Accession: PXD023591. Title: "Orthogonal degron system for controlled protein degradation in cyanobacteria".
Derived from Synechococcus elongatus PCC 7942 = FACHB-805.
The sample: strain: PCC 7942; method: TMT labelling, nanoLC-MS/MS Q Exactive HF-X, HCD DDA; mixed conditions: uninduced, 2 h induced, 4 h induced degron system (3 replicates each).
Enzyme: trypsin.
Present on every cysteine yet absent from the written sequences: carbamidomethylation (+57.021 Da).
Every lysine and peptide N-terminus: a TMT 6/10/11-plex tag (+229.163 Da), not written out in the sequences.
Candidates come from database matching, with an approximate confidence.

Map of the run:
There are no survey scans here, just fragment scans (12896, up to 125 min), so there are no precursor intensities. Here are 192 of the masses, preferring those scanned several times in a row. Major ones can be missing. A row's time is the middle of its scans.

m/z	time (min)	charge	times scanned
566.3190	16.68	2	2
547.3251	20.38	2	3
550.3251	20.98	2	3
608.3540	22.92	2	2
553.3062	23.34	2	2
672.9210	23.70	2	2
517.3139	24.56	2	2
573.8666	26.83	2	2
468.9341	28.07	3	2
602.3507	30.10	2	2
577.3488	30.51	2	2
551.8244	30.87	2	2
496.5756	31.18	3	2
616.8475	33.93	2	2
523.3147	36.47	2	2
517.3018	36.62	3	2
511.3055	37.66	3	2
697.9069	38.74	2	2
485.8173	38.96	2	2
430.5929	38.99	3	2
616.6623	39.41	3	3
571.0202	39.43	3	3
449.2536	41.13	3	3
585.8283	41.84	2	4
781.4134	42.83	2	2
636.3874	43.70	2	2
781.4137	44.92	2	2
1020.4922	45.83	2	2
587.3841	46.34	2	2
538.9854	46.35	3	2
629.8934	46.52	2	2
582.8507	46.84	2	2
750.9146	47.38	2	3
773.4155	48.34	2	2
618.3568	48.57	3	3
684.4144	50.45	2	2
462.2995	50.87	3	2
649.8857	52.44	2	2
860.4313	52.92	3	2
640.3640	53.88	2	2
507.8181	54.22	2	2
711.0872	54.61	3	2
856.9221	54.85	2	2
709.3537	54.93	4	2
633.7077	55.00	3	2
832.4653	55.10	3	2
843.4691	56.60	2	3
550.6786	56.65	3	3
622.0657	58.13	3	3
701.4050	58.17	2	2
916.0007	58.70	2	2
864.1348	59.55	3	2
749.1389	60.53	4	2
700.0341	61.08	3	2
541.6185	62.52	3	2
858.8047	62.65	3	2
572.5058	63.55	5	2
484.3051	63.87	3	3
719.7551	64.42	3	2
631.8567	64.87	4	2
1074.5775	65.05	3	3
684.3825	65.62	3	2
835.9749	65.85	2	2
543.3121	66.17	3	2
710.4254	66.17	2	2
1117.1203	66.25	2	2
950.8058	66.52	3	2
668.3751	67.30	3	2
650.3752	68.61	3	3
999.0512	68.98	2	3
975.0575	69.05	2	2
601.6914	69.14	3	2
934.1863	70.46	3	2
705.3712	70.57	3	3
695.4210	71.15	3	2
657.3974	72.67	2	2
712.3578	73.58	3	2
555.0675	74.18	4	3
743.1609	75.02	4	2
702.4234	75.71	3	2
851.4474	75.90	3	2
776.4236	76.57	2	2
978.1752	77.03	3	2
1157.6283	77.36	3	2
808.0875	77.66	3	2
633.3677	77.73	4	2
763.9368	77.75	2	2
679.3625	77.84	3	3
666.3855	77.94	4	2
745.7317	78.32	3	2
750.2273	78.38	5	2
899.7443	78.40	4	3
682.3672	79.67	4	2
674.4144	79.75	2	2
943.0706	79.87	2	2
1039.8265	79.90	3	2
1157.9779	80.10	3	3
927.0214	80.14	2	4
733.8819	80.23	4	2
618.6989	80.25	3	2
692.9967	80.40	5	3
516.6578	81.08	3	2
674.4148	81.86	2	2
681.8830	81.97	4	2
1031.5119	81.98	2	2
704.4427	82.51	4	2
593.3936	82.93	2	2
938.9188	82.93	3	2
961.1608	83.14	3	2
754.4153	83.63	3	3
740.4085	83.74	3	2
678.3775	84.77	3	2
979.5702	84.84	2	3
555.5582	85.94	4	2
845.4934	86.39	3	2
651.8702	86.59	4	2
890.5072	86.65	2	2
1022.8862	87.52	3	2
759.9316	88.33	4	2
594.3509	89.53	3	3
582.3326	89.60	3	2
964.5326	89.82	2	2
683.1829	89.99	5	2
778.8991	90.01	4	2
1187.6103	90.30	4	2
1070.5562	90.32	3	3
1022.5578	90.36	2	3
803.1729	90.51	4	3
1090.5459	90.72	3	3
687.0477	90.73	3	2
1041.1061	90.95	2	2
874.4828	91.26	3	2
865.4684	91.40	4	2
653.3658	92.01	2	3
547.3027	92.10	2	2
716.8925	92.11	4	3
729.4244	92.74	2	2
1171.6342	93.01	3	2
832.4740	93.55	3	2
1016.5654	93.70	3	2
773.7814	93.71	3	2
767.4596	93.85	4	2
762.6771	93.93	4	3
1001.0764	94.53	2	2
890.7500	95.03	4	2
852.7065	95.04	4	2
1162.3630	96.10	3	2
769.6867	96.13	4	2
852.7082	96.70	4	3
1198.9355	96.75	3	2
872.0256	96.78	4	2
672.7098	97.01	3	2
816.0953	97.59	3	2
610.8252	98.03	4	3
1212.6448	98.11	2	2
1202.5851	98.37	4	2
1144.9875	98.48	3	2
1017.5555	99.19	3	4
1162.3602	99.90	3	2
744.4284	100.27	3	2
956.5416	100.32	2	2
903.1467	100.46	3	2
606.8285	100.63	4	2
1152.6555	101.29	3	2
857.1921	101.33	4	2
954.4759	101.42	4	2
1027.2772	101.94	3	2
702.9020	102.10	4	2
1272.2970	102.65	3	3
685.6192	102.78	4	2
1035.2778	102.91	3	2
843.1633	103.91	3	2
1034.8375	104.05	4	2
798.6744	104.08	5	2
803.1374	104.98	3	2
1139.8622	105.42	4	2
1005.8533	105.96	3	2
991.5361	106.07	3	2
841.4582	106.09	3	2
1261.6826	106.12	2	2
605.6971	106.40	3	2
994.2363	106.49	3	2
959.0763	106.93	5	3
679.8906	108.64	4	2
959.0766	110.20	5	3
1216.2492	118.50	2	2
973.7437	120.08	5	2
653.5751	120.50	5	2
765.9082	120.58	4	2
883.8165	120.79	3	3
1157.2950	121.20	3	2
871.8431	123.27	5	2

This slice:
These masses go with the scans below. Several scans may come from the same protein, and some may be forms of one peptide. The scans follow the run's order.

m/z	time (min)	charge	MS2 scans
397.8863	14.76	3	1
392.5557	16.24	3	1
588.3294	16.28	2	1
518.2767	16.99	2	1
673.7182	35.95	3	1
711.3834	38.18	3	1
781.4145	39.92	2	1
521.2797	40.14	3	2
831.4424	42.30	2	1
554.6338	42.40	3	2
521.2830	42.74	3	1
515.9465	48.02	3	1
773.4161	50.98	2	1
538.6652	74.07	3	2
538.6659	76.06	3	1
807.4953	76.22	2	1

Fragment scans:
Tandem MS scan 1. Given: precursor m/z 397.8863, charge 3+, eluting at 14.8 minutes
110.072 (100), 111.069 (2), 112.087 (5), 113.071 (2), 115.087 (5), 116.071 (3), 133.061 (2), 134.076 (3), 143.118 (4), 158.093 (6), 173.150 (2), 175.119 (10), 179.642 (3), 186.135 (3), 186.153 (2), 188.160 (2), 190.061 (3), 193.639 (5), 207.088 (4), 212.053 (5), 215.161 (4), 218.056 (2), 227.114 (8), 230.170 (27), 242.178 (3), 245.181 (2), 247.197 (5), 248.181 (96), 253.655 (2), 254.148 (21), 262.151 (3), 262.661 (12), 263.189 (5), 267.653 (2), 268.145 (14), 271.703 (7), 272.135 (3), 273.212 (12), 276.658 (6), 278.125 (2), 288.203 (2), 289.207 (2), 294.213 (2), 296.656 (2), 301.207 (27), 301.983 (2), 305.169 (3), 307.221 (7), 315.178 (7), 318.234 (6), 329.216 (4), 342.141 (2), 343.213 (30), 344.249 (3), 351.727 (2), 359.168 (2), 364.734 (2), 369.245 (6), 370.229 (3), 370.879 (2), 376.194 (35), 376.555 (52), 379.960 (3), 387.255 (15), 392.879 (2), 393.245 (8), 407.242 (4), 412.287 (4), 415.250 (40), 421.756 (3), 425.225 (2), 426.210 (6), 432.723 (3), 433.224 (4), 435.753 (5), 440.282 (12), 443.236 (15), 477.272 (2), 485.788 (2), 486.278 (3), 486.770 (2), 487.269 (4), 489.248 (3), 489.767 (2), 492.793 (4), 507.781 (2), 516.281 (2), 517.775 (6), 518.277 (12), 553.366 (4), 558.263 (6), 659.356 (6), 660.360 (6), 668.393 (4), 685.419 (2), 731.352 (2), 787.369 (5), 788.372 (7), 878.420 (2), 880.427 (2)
Proposed peptide: RAIDQGM(+15.99)R
Match confidence: fairly confident
Alternative assignments: n/a
Protein: Small ribosomal subunit protein uS11 (rpsK, Q31L29)
Fragment annotation: 112.087: imm R-NH3; 158.093: y_1-NH3; 175.119: y_1; 193.639: b_1++; 230.170: tag ion; 315.178: y_3-CH4SO; 343.213: b_4++; 359.168: y_6-H2O++; 376.555: precursor-CH4SO+++; 407.242: b_5++; 435.753: b_6++; 440.282: b_2-NH3; 443.236: y_4-CH4SO; 553.366: b_3-NH3; 558.263: y_5-CH4SO; 668.393: b_4-NH3; 685.419: b_4; 788.372: y_7-H2O

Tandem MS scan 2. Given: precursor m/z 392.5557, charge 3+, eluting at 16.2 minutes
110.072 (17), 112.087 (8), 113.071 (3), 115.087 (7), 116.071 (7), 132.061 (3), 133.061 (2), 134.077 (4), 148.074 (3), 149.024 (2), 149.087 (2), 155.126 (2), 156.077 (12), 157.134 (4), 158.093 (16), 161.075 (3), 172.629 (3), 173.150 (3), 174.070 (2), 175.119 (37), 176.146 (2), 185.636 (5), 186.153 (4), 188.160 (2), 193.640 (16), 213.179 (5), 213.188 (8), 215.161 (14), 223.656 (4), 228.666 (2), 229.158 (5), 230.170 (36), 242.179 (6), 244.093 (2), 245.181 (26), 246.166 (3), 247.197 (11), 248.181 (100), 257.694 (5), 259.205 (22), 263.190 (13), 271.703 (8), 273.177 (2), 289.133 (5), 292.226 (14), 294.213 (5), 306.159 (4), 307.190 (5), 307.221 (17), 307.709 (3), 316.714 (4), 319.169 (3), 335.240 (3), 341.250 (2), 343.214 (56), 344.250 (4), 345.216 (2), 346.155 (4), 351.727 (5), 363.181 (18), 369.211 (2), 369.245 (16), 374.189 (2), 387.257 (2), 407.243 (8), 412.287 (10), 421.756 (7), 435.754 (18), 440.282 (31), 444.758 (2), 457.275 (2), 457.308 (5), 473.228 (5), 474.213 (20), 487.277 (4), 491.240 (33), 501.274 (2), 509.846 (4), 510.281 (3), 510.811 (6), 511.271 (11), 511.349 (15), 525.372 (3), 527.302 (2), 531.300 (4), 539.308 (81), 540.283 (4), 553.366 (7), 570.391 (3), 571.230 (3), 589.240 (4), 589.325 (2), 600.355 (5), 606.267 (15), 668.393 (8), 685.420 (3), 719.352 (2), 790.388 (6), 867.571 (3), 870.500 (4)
Relative to scan 1, the neutral mass is about 15.99 Da lighter. Recurring here: scan 1's b_1++, b_4, b_4++, b_5++, b_6++ and y_1.
Proposed peptide: RAIDQGMR
Match confidence: confident
Alternative assignments: n/a
Protein: Small ribosomal subunit protein uS11 (rpsK, Q31L29)
Fragment annotation: 112.087: imm R-NH3; 158.093: y_1-NH3; 175.119: y_1; 193.640: b_1++; 229.158: b_2++; 230.170: tag ion; 289.133: y_2-NH3; 306.159: y_2; 343.214: b_4++; 346.155: y_3-NH3; 363.181: y_3; 407.243: b_5++; 435.754: b_6++; 440.282: b_2-NH3; 457.308: b_2; 473.228: y_4-H2O; 474.213: y_4-NH3; 491.240: y_4; 501.274: b_7++; 553.366: b_3-NH3; 570.391: b_3; 589.240: y_5-NH3; 606.267: y_5; 668.393: b_4-NH3; 685.420: b_4; 719.352: y_6; 790.388: y_7; 870.500: b_6

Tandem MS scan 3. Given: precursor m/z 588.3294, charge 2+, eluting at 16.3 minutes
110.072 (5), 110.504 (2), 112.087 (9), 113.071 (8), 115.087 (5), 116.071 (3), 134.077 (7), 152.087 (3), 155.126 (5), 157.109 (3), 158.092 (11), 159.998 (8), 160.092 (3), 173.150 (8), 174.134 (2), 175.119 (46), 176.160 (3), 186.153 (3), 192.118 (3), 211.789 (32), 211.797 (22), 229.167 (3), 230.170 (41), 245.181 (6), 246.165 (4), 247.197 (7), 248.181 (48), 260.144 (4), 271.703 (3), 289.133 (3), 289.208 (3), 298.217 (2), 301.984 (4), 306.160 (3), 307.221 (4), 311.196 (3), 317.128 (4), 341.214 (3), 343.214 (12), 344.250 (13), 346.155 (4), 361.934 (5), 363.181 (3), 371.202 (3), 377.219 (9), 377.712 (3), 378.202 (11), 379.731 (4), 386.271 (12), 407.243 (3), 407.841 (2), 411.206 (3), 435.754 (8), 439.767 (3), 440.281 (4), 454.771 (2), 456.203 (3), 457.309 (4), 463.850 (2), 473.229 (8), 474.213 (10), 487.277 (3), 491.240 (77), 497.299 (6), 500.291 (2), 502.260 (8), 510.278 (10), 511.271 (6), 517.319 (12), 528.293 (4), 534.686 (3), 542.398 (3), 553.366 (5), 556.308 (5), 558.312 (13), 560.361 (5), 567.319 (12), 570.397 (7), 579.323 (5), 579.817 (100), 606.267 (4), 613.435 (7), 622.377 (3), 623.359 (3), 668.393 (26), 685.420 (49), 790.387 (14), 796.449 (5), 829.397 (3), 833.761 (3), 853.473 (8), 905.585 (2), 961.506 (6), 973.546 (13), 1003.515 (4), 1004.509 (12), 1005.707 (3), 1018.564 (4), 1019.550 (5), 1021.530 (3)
The same neutral mass as scan 2, at another charge and at about the same time. The peaks in common include that scan's b_5++, b_6++, y_1, y_2, y_3, y_4, y_5 and y_7.
Proposed peptide: RAIDQGMR
Match confidence: confident
Alternative assignments: n/a
Protein: Small ribosomal subunit protein uS11 (rpsK, Q31L29)
Fragment annotation: 112.087: imm R-NH3; 157.109: y_1-H2O; 158.092: y_1-NH3; 175.119: y_1; 230.170: tag ion; 289.133: y_2-NH3; 306.160: y_2; 317.128: int. QGM; 343.214: b_4++; 346.155: y_3-NH3; 363.181: y_3; 386.271: b_1; 407.243: b_5++; 435.754: b_6++; 440.281: b_2-NH3; 457.309: b_2; 473.229: y_4-H2O; 474.213: y_4-NH3; 491.240: y_4; 542.398: a_3; 553.366: b_3-NH3; 570.397: b_3; 579.323: precursor-H2O++; 579.817: precursor-NH3++; 606.267: y_5; 668.393: b_4-NH3; 685.420: b_4; 790.387: y_7; 796.449: b_5-NH3; 853.473: b_6-NH3

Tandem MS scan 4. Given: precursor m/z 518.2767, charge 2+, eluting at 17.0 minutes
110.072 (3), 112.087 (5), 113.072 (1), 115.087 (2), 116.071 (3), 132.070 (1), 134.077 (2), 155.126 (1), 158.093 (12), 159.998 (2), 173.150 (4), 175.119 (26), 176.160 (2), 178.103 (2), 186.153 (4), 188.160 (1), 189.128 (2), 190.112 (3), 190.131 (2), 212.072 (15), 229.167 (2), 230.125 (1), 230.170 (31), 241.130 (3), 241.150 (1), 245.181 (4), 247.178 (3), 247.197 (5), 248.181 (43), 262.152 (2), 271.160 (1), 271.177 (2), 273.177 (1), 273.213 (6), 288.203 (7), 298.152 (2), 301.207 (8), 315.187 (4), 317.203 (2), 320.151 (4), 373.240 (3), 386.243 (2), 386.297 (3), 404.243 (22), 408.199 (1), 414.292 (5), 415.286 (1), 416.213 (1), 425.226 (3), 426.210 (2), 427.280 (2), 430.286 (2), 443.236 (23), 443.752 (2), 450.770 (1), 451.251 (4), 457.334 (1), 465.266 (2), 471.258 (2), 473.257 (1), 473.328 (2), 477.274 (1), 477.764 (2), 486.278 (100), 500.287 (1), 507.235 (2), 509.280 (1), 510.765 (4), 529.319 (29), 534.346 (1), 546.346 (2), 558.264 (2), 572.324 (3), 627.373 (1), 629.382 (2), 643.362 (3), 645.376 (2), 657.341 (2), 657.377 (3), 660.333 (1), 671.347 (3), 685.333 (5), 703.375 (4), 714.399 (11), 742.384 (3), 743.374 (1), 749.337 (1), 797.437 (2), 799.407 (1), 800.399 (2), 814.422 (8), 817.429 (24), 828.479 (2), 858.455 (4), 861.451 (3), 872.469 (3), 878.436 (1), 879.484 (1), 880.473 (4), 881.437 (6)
Proposed peptide: AIDQGM(+15.99)R
Match confidence: confident
Alternative assignments: n/a
Protein: Small ribosomal subunit protein uS11 (rpsK, Q31L29)
Fragment annotation: 112.087: imm R-NH3; 158.093: y_1-NH3; 175.119: y_1; 230.170: tag ion; 273.213: a_1; 301.207: b_1; 386.297: a_2; 414.292: b_2; 443.236: y_4-CH4SO; 486.278: precursor-CH4SO++; 507.235: y_4; 529.319: b_3; 558.264: y_5-CH4SO; 629.382: a_4; 657.377: b_4; 671.347: y_6-CH4SO; 714.399: b_5; 797.437: b_6-CH4SO

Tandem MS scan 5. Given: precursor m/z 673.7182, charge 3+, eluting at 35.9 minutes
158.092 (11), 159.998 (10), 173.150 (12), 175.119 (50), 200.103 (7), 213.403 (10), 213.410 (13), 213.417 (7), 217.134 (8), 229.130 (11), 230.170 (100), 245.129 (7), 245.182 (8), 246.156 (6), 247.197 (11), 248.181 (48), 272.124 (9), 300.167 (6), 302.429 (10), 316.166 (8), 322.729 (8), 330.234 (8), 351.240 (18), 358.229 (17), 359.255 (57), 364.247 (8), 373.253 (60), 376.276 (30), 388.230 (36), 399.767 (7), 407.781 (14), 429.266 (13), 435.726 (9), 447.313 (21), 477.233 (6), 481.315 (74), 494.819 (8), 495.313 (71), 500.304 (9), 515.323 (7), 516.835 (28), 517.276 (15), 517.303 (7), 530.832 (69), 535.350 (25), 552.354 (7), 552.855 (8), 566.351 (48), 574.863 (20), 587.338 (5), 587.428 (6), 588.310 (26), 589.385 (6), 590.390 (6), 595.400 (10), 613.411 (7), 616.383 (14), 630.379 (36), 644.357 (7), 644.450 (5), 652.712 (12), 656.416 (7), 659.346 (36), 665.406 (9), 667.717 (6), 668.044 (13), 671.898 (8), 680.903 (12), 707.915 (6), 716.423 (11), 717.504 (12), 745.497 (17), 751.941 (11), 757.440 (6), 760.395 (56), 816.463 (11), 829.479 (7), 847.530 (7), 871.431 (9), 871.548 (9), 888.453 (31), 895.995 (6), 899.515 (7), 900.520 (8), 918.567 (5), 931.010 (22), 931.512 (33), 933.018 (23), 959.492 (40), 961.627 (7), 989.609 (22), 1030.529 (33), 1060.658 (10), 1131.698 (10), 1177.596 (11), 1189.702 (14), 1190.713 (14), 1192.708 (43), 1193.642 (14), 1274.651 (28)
Proposed peptide: KGTPFAAQTAAEAAAR
Match confidence: confident
Alternative assignments: n/a
Protein: Small ribosomal subunit protein uS11 (rpsK, Q31L29)
Fragment annotation: 158.092: y_1-NH3; 175.119: y_1; 200.103: int. AQ; 217.134: int. PF-CO; 229.130: y_2-NH3; 230.170: tag ion; 245.129: int. PF; 246.156: y_2; 272.124: int. AAE; 300.167: y_3-NH3; 316.166: int. PFA; 322.729: b_2++; 364.247: b_3-H2O++; 373.253: b_3++; 388.230: y_4; 435.726: y_9-H2O++; 495.313: b_5++; 517.276: y_5; 530.832: b_6++; 566.351: b_7++; 587.428: b_1; 588.310: y_6; 630.379: b_8++; 644.450: b_2; 659.346: y_7; 667.717: precursor-H2O+++; 668.044: precursor-NH3+++; 671.898: b_9-H2O++; 680.903: b_9++; 707.915: b_10-NH3++; 716.423: b_10++; 717.504: a_3; 745.497: b_3; 751.941: b_11++; 760.395: y_8; 816.463: b_12++; 871.431: y_9-NH3; 888.453: y_9; 959.492: y_10; 1030.529: y_11; 1060.658: b_6; 1131.698: b_7; 1177.596: y_12; 1274.651: y_13
Likely interfering peptide: QAASGLAAAK, charge 2, m/z 673.41; its peaks: 376.276: y_1; 429.266: b_2; 447.313: y_2; 500.304: b_3; 587.338: b_4; 589.385: y_4; 644.357: b_5; 757.440: b_6; 899.515: b_8

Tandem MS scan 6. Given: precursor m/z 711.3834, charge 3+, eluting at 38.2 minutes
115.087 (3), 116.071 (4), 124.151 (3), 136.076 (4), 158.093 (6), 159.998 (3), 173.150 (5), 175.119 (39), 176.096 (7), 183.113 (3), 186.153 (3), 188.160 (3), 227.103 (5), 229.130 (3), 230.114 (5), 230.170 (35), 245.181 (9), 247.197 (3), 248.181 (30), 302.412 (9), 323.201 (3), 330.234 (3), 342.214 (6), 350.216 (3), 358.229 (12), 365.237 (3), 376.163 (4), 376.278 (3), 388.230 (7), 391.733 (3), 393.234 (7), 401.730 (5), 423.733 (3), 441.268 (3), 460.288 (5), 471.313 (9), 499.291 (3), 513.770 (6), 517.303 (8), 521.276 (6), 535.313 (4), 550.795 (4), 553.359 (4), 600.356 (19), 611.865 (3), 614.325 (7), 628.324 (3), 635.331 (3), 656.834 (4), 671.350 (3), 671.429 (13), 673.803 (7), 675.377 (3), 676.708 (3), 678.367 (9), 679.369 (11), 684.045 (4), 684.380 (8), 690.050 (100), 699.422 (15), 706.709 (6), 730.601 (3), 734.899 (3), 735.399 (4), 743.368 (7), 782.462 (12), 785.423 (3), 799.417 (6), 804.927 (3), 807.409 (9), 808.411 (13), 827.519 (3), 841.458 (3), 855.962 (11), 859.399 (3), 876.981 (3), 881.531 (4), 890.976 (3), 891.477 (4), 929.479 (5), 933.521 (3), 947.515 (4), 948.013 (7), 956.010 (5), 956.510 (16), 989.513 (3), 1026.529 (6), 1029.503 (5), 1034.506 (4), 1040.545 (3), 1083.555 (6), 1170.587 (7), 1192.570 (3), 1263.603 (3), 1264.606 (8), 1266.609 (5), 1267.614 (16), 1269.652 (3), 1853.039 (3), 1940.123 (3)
Proposed peptide: QLEVM(+15.99)VSGPGSGRETAIR
Match confidence: fairly confident
Alternative assignments: n/a
Protein: Small ribosomal subunit protein uS11 (rpsK, Q31L29)
Fragment annotation: 158.093: y_1-NH3; 175.119: y_1; 230.170: tag ion; 330.234: a_1; 342.214: y_3-NH3; 358.229: b_1; 401.730: y_7++; 460.288: y_4; 471.313: b_2; 513.770: y_10-NH3++; 550.795: y_11++; 600.356: b_3; 635.331: y_13-NH3++; 671.429: a_4; 690.050: precursor-CH4SO+++; 699.422: b_4; 782.462: b_5-CH4SO; 785.423: y_7-NH3; 881.531: b_6-CH4SO; 929.479: y_9-NH3; 1026.529: y_10-NH3; 1083.555: y_11-NH3; 1170.587: y_12-NH3; 1269.652: y_13-NH3

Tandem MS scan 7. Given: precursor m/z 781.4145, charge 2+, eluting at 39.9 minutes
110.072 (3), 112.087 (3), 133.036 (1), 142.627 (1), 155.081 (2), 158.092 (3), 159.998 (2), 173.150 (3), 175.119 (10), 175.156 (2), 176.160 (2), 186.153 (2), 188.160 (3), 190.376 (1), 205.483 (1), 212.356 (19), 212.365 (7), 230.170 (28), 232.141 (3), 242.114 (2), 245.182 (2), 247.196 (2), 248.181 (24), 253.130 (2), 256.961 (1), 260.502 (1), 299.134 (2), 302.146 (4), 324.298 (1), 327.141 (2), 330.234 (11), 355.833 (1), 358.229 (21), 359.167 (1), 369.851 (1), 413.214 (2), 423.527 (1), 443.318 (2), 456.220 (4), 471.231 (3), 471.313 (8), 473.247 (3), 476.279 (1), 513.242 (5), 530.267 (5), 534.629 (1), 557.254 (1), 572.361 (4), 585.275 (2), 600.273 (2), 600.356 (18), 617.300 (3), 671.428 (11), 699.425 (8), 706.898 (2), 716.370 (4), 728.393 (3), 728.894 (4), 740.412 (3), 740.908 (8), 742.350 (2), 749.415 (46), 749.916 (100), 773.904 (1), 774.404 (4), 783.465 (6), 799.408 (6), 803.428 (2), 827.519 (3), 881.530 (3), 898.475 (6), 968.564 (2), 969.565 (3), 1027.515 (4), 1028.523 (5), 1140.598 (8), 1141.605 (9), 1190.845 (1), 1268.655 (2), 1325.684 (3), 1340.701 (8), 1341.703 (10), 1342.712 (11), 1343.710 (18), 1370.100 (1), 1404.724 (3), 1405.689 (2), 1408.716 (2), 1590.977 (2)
Compared with scan 6, the neutral mass is about 570.31 Da lighter. Recurring here: that scan's b_1, b_2, b_3, b_4 and y_1.
Proposed peptide: QLEVM(+15.99)VSGPGSGR
Match confidence: confident
Alternative assignments: n/a
Protein: Small ribosomal subunit protein uS11 (rpsK, Q31L29)
Fragment annotation: 112.087: imm R-NH3; 158.092: y_1-NH3; 175.119: y_1; 230.170: tag ion; 232.141: y_2; 242.114: int. SGP; 299.134: int. SGPG; 302.146: y_3-NH3; 330.234: a_1; 358.229: b_1; 359.167: y_4-NH3; 443.318: a_2; 456.220: y_5-NH3; 471.313: b_2; 473.247: y_5; 513.242: y_6-NH3; 530.267: y_6; 572.361: a_3; 600.273: y_7-NH3; 600.356: b_3; 617.300: y_7; 671.428: a_4; 699.425: b_4; 716.370: y_8; 749.415: precursor-CH4SO++; 799.408: y_9-CH4SO; 881.530: b_6-CH4SO; 898.475: y_10-CH4SO; 968.564: b_7-CH4SO; 1027.515: y_11-CH4SO; 1028.523: y_11-CH4SO isotope; 1140.598: y_12-CH4SO; 1141.605: y_12-CH4SO isotope

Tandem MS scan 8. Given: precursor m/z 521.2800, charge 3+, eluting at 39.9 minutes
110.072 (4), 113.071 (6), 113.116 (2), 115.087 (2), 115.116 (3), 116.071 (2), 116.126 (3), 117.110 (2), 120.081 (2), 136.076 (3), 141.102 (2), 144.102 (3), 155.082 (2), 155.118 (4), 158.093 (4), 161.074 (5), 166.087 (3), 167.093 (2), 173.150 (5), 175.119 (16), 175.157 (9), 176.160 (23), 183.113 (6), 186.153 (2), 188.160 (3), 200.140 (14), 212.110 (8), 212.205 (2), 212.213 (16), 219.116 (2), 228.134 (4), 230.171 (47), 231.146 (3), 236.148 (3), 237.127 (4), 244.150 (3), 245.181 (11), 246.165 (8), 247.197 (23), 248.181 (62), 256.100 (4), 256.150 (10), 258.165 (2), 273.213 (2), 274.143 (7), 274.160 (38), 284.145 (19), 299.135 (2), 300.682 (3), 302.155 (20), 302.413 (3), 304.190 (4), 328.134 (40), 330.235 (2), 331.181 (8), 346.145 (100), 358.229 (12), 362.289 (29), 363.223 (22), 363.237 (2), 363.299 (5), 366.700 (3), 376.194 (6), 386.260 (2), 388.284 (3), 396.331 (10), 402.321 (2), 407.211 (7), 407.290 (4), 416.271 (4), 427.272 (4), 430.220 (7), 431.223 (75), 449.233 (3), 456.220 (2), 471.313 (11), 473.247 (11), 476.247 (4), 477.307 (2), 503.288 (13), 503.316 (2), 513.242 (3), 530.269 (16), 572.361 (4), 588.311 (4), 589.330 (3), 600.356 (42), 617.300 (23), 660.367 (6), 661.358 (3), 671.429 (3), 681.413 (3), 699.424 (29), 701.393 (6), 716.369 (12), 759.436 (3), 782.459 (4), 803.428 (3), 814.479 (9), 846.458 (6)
Same neutral mass as scan 7, in a different charge state and at about the same time. The peaks in common include that scan's b_2, b_3, b_4, y_1, y_5, y_6, y_7 and y_8.
Proposed peptide: QLEVM(+15.99)VSGPGSGR
Match confidence: confident
Alternative assignments: n/a
Protein: Small ribosomal subunit protein uS11 (rpsK, Q31L29)
Fragment annotation: 158.093: y_1-NH3; 175.119: y_1; 230.171: tag ion; 237.127: y_5++; 299.135: int. SGPG; 330.235: a_1; 358.229: b_1; 376.194: y_4; 456.220: y_5-NH3; 471.313: b_2; 473.247: y_5; 513.242: y_6-NH3; 530.269: y_6; 572.361: a_3; 600.356: b_3; 617.300: y_7; 671.429: a_4; 681.413: b_4-H2O; 699.424: b_4; 716.369: y_8; 782.459: b_5-CH4SO; 846.458: b_5

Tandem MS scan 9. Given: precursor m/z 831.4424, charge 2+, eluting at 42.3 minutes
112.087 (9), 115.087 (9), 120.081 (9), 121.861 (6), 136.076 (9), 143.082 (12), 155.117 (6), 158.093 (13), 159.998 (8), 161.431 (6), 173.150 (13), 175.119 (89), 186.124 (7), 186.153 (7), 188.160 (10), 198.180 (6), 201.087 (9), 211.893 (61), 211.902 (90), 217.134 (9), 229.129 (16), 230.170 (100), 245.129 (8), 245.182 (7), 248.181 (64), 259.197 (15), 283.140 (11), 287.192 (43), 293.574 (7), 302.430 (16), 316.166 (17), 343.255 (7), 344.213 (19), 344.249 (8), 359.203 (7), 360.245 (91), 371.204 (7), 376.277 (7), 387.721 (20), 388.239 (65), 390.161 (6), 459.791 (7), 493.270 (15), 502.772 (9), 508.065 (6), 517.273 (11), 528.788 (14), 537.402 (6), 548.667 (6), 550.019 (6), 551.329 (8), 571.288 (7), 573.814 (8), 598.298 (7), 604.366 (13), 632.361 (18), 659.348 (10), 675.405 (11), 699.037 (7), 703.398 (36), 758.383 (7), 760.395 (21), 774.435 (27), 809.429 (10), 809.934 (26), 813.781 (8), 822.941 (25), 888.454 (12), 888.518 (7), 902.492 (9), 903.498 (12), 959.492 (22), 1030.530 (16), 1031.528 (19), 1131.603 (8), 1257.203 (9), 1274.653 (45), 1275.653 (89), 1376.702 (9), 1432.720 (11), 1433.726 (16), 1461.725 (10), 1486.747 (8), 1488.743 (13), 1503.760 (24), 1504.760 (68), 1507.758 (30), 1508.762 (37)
Against scan 5, the neutral mass is about 357.26 Da lighter. Recurring here: that scan's y_1, y_5, y_7, y_8, y_9, y_10 and y_11. Moved by the same mass: scan 5's b_2 to 287.192 (b_1 here), b_3 to 388.239 (b_2 here), b_6 to 703.398 (b_5 here), b_7 to 774.435 (b_6 here).
Proposed peptide: GTPFAAQTAAEAAAR
Match confidence: confident
Alternative assignments: n/a
Protein: Small ribosomal subunit protein uS11 (rpsK, Q31L29)
Fragment annotation: 112.087: imm R-NH3; 120.081: imm F; 158.093: y_1-NH3; 175.119: y_1; 229.129: y_2-NH3; 230.170: tag ion; 259.197: a_1; 287.192: b_1; 316.166: int. PFA; 360.245: a_2; 371.204: y_4-NH3; 388.239: b_2; 517.273: y_5; 571.288: y_6-NH3; 604.366: a_4; 632.361: b_4; 659.348: y_7; 675.405: a_5; 703.398: b_5; 760.395: y_8; 774.435: b_6; 888.454: y_9; 902.492: b_7; 959.492: y_10; 1030.530: y_11; 1031.528: y_11 isotope; 1274.653: b_11

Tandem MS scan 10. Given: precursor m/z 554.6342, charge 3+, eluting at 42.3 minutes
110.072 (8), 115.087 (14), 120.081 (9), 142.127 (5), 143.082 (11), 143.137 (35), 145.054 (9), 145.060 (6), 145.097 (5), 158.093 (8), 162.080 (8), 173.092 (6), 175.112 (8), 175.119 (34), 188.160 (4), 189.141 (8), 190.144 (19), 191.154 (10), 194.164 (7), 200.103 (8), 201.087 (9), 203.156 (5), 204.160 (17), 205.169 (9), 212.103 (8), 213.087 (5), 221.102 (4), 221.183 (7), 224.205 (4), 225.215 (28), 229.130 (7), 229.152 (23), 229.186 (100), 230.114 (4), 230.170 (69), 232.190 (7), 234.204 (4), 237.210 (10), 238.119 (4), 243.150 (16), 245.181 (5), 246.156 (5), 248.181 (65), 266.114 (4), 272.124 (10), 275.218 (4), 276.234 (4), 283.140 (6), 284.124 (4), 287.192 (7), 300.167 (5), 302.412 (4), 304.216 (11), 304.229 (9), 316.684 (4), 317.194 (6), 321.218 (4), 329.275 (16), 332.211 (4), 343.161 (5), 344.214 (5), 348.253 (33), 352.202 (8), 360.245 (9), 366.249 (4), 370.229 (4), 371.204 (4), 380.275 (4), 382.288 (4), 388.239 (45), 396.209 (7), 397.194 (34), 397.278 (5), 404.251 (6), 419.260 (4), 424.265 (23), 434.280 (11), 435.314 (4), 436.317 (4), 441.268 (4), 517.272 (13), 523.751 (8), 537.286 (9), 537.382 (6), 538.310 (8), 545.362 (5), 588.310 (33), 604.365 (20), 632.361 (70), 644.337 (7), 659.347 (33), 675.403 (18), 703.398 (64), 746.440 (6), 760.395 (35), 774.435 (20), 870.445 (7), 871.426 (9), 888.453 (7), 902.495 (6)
Same neutral mass as scan 9, in a different charge state and at about the same time. The peaks in common include scan 9's b_5, b_6, b_7, y_1, y_5, y_7, y_8 and y_9.
Proposed peptide: GTPFAAQTAAEAAAR
Match confidence: confident
Alternative assignments: n/a
Protein: Small ribosomal subunit protein uS11 (rpsK, Q31L29)
Fragment annotation: 120.081: imm F; 158.093: y_1-NH3; 175.119: y_1; 229.130: y_2-NH3; 230.170: tag ion; 246.156: y_2; 272.124: int. AAE; 287.192: b_1; 300.167: y_3-NH3; 317.194: y_3; 343.161: int. AAEA; 360.245: a_2; 370.229: b_2-H2O; 371.204: y_4-NH3; 388.239: b_2; 517.272: y_5; 588.310: y_6; 604.365: a_4; 632.361: b_4; 659.347: y_7; 675.403: a_5; 703.398: b_5; 746.440: a_6; 760.395: y_8; 774.435: b_6; 870.445: y_9-H2O; 871.426: y_9-NH3; 888.453: y_9; 902.495: b_7

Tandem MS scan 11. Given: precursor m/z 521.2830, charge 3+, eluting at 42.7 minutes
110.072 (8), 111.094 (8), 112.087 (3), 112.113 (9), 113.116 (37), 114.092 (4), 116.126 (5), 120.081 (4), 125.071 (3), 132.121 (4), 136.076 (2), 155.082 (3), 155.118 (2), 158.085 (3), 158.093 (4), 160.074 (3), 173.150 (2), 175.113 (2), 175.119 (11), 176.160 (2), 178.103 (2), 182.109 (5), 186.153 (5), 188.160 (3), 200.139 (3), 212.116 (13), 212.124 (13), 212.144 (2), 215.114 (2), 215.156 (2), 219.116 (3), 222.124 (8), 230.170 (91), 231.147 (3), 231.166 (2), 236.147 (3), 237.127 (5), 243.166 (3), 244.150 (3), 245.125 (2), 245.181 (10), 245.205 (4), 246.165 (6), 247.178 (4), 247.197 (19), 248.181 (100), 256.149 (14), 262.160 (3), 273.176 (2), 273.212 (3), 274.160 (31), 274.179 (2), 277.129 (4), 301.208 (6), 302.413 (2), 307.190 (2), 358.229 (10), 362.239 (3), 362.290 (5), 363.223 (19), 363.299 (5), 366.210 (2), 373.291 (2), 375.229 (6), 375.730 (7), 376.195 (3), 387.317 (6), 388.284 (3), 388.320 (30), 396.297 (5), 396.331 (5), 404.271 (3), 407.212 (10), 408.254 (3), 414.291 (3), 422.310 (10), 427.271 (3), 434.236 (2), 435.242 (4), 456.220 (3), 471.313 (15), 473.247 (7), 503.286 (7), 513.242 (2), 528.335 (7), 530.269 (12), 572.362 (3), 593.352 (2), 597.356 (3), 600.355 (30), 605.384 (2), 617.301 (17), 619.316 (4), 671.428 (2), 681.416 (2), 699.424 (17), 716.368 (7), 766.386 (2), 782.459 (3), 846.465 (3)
The same precursor as scan 8, but 3 min later. Shared peaks include scan 8's b_5, y_1, y_4, y_5, y_5++, y_6, y_7 and y_8.
Proposed peptide: QLEVM(+15.99)VSGPGSGR
Match confidence: fairly confident
Alternative assignments: n/a
Protein: Small ribosomal subunit protein uS11 (rpsK, Q31L29)
Fragment annotation: 112.087: imm R-NH3; 158.093: y_1-NH3; 175.119: y_1; 215.114: y_2-NH3; 230.170: tag ion; 237.127: y_5++; 358.229: b_1; 376.195: y_4; 456.220: y_5-NH3; 471.313: b_2; 473.247: y_5; 513.242: y_6-NH3; 530.269: y_6; 572.362: a_3; 600.355: b_3; 617.301: y_7; 671.428: a_4; 681.416: b_4-H2O; 699.424: b_4; 716.368: y_8; 782.459: b_5-CH4SO; 846.465: b_5

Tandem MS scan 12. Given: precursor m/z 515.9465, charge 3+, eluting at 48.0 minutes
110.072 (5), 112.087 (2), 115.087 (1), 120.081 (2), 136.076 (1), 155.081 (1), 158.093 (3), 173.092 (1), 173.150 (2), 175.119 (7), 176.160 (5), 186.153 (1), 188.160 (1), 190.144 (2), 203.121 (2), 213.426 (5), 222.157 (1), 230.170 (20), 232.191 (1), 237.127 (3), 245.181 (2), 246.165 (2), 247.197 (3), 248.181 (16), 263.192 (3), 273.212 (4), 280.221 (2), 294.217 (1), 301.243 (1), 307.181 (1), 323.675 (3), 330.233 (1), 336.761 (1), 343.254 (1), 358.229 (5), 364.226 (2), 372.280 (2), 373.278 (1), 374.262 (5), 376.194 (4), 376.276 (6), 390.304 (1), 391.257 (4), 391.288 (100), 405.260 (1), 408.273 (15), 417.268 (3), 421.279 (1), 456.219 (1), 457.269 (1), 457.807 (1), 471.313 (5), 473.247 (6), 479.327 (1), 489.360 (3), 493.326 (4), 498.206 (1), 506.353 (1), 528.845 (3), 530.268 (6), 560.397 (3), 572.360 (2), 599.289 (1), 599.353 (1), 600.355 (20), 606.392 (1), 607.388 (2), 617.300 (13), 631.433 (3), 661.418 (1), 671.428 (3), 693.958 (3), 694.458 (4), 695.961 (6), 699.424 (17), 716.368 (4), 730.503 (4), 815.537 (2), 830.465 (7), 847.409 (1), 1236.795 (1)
Compared with scan 7, the neutral mass is about 16.00 Da lighter. Shared peaks include scan 7's b_2, b_3, b_4, y_1, y_5, y_6, y_7 and y_8.
Proposed peptide: QLEVMVSGPGSGR
Match confidence: confident
Alternative assignments: n/a
Protein: Small ribosomal subunit protein uS11 (rpsK, Q31L29)
Fragment annotation: 112.087: imm R-NH3; 158.093: y_1-NH3; 175.119: y_1; 230.170: tag ion; 237.127: y_5++; 330.233: a_1; 358.229: b_1; 376.194: y_4; 456.219: y_5-NH3; 471.313: b_2; 473.247: y_5; 530.268: y_6; 572.360: a_3; 599.289: y_7-H2O; 600.355: b_3; 617.300: y_7; 671.428: a_4; 699.424: b_4; 716.368: y_8; 830.465: b_5; 847.409: y_9
Likely interfering peptide: KLDVAALK, charge 3, m/z 515.68; its peaks: 376.276: y_1; 489.360: y_2; 560.397: y_3; 631.433: y_4; 730.503: y_5; 815.537: b_3

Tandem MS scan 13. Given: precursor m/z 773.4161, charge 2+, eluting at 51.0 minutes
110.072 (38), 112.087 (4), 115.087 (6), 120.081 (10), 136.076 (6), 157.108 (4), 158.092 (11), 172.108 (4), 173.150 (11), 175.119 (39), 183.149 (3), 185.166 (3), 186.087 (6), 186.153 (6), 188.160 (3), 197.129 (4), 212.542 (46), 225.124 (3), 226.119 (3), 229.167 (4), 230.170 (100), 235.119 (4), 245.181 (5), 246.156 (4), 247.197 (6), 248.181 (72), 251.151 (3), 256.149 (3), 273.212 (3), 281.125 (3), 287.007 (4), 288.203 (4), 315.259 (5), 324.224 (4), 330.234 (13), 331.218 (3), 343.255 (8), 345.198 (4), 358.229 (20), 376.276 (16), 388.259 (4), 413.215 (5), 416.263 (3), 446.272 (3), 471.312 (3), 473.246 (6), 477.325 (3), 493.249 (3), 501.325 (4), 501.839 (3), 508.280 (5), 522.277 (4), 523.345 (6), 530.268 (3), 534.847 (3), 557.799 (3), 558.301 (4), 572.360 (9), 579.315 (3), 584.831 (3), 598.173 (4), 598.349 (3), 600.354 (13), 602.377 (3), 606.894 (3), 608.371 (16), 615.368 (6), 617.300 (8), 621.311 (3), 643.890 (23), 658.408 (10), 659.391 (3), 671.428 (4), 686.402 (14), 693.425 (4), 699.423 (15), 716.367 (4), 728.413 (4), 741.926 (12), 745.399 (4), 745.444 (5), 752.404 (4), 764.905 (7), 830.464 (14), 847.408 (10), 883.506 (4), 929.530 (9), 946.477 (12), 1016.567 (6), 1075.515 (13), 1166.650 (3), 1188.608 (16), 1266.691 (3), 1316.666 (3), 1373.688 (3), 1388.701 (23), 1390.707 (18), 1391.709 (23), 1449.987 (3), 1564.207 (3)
Same neutral mass as scan 12, in a different charge state, but 3 min later. Shared peaks include that scan's b_4, b_5, y_1, y_5, y_6, y_7, y_8 and y_9.
Proposed peptide: QLEVMVSGPGSGR
Match confidence: confident
Alternative assignments: n/a
Protein: Small ribosomal subunit protein uS11 (rpsK, Q31L29)
Fragment annotation: 112.087: imm R-NH3; 157.108: y_1-H2O; 158.092: y_1-NH3; 175.119: y_1; 230.170: tag ion; 330.234: a_1; 358.229: b_1; 471.312: b_2; 473.246: y_5; 530.268: y_6; 572.360: a_3; 600.354: b_3; 617.300: y_7; 671.428: a_4; 699.423: b_4; 716.367: y_8; 764.905: precursor-NH3++; 830.464: b_5; 847.408: y_9; 929.530: b_6; 946.477: y_10; 1016.567: b_7; 1075.515: y_11; 1188.608: y_12

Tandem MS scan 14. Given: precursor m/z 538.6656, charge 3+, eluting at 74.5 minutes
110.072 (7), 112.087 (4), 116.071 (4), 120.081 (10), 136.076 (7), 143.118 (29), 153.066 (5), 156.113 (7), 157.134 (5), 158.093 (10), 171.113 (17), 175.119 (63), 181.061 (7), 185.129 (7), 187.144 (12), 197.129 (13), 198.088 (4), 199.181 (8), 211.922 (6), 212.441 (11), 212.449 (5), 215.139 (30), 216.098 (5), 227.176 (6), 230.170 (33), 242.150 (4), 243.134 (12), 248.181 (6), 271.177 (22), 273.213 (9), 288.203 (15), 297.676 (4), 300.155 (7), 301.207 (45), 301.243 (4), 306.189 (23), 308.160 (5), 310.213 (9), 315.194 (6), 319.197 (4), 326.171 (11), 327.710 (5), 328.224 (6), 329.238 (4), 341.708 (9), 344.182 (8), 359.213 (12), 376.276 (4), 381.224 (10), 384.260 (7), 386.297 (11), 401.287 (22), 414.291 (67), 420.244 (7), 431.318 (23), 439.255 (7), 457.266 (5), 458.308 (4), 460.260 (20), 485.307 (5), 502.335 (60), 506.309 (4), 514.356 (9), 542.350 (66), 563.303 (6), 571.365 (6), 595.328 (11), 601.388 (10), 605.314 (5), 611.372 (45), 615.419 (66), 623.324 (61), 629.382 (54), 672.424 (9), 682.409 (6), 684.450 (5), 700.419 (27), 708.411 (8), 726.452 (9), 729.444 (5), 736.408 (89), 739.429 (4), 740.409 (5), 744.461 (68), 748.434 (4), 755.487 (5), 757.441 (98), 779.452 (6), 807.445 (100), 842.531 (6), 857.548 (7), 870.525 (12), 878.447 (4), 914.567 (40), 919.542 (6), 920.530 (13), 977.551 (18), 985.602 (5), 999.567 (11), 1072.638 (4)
Proposed peptide: ALQSAGLEITLIR
Match confidence: confident
Alternative assignments: n/a
Protein: Small ribosomal subunit protein uS11 (rpsK, Q31L29)
Fragment annotation: 112.087: imm R-NH3; 143.118: int. GL-CO; 158.093: y_1-NH3; 171.113: int. GL; 175.119: y_1; 187.144: int. IT-CO; 197.129: int. IT-H2O; 198.088: int. QS-H2O; 199.181: int. LI-CO; 215.139: int. IT; 216.098: int. QS; 227.176: int. LI; 230.170: tag ion; 242.150: int. LQ; 243.134: int. LE; 271.177: y_2-NH3; 273.213: a_1; 288.203: y_2; 300.155: int. GLE; 301.207: b_1; 310.213: int. ITL-H2O; 326.171: int. EIT-H2O; 328.224: int. ITL; 344.182: int. EIT; 384.260: y_3-NH3; 386.297: a_2; 401.287: y_3; 414.291: b_2; 457.266: int. LEIT; 485.307: y_4-NH3; 502.335: y_4; 514.356: a_3; 542.350: b_3; 601.388: a_4; 611.372: b_4-H2O; 615.419: y_5; 629.382: b_4; 672.424: a_5; 682.409: b_5-H2O; 700.419: b_5; 726.452: y_6-H2O; 729.444: a_6; 739.429: b_6-H2O; 740.409: b_6-NH3; 744.461: y_6; 757.441: b_6; 842.531: a_7; 857.548: y_7; 870.525: b_7; 914.567: y_8; 985.602: y_9; 999.567: b_8; 1072.638: y_10

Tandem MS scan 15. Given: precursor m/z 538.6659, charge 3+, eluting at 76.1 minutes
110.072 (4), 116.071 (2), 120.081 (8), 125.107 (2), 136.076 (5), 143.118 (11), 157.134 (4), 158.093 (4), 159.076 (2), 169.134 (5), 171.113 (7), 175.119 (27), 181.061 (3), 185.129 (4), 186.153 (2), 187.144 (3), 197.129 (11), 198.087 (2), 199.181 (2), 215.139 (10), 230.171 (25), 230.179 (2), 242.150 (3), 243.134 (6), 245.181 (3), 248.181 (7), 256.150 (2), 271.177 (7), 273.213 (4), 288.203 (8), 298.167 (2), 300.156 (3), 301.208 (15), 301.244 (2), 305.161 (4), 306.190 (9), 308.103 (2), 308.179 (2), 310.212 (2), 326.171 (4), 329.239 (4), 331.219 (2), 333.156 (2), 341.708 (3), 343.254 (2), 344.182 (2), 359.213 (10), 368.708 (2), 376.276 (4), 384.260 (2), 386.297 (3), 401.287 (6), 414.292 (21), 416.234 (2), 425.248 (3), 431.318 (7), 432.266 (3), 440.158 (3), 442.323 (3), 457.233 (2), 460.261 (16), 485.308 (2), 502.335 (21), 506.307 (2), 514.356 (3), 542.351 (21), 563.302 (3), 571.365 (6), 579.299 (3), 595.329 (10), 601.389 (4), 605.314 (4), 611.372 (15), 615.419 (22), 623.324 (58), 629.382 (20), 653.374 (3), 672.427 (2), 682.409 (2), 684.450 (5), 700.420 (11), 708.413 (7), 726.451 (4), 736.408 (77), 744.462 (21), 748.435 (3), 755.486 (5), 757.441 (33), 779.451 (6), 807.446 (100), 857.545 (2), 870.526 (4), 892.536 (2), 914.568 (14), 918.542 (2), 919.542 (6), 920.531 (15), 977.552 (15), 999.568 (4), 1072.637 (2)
Same precursor as scan 14, but 2 min later. The peaks in common include scan 14's y_2, y_3, y_4, y_5, y_6, y_7, y_8 and y_10.
Proposed peptide: ALQSAGLEITLIR
Match confidence: confident
Alternative assignments: n/a
Protein: Small ribosomal subunit protein uS11 (rpsK, Q31L29)
Fragment annotation: 158.093: y_1-NH3; 175.119: y_1; 230.171: tag ion; 242.150: int. AGL; 271.177: y_2-NH3; 273.213: a_1; 288.203: y_2; 300.156: int. GLE; 301.208: b_1; 326.171: int. EIT-H2O; 344.182: int. EIT; 384.260: y_3-NH3; 386.297: a_2; 401.287: y_3; 414.292: b_2; 485.308: y_4-NH3; 502.335: y_4; 514.356: a_3; 542.351: b_3; 601.389: a_4; 611.372: b_4-H2O; 615.419: y_5; 629.382: b_4; 672.427: a_5; 682.409: b_5-H2O; 700.420: b_5; 726.451: y_6-H2O; 744.462: y_6; 757.441: b_6; 857.545: y_7; 870.526: b_7; 914.568: y_8; 999.568: b_8; 1072.637: y_10

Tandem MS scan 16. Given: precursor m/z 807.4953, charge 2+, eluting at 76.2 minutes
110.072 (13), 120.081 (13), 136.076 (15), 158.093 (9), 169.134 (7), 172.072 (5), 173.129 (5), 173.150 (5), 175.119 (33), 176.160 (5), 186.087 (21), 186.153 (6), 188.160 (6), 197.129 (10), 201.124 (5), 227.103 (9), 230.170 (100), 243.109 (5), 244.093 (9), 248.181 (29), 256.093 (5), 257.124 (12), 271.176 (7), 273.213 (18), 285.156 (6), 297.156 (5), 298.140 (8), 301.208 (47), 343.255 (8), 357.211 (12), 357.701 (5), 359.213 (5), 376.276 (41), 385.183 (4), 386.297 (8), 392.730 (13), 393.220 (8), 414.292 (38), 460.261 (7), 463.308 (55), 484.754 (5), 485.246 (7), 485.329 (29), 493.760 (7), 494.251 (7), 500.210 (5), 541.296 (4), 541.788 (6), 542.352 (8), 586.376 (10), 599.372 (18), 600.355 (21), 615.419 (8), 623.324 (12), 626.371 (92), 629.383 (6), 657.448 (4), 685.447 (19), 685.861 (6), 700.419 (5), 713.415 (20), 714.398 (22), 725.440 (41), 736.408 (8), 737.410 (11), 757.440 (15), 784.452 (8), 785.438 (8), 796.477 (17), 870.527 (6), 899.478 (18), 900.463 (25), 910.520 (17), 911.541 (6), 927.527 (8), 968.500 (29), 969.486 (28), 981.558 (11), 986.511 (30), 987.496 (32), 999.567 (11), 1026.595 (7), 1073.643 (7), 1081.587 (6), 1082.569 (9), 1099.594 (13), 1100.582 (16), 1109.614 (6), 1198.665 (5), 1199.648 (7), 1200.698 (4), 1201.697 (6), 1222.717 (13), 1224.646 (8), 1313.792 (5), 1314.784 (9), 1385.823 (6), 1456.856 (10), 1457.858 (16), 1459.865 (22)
Same neutral mass as scan 15, at another charge and at about the same time. Shared peaks include scan 15's b_3, b_4, b_5, b_6, b_7, b_8, y_1 and y_5.
Proposed peptide: ALQSAGLEITLIR
Match confidence: confident
Alternative assignments: n/a
Protein: Small ribosomal subunit protein uS11 (rpsK, Q31L29)
Fragment annotation: 158.093: y_1-NH3; 175.119: y_1; 230.170: tag ion; 271.176: y_2-NH3; 273.213: a_1; 301.208: b_1; 386.297: a_2; 414.292: b_2; 542.352: b_3; 615.419: y_5; 629.383: b_4; 700.419: b_5; 757.440: b_6; 870.527: b_7; 981.558: b_8-H2O; 999.567: b_8; 1200.698: y_11; 1201.697: y_11 isotope

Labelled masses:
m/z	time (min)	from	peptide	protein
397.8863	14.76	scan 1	RAIDQGM(+15.99)R	rpsK
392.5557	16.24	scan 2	RAIDQGMR	rpsK
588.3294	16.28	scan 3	RAIDQGMR	rpsK
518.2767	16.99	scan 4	AIDQGM(+15.99)R	rpsK
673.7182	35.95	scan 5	KGTPFAAQTAAEAAAR	rpsK
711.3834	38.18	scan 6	QLEVM(+15.99)VSGPGSGRETAIR	rpsK
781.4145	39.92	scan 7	QLEVM(+15.99)VSGPGSGR	rpsK
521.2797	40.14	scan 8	QLEVM(+15.99)VSGPGSGR	rpsK
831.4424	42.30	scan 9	GTPFAAQTAAEAAAR	rpsK
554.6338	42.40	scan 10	GTPFAAQTAAEAAAR	rpsK
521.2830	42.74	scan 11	QLEVM(+15.99)VSGPGSGR	rpsK
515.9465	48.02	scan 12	QLEVMVSGPGSGR	rpsK
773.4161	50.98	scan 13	QLEVMVSGPGSGR	rpsK
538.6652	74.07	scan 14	ALQSAGLEITLIR	rpsK
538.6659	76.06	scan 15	ALQSAGLEITLIR	rpsK
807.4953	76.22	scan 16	ALQSAGLEITLIR	rpsK

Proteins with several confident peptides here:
- Scans 1, 2, 3, 4, 5, 6, 7, 8, 9, 10, 11, 12, 13, 14, 15 and 16: 7 peptides of Small ribosomal subunit protein uS11 (rpsK, Q31L29). These scans cover residues 58-112 of its 130 residues.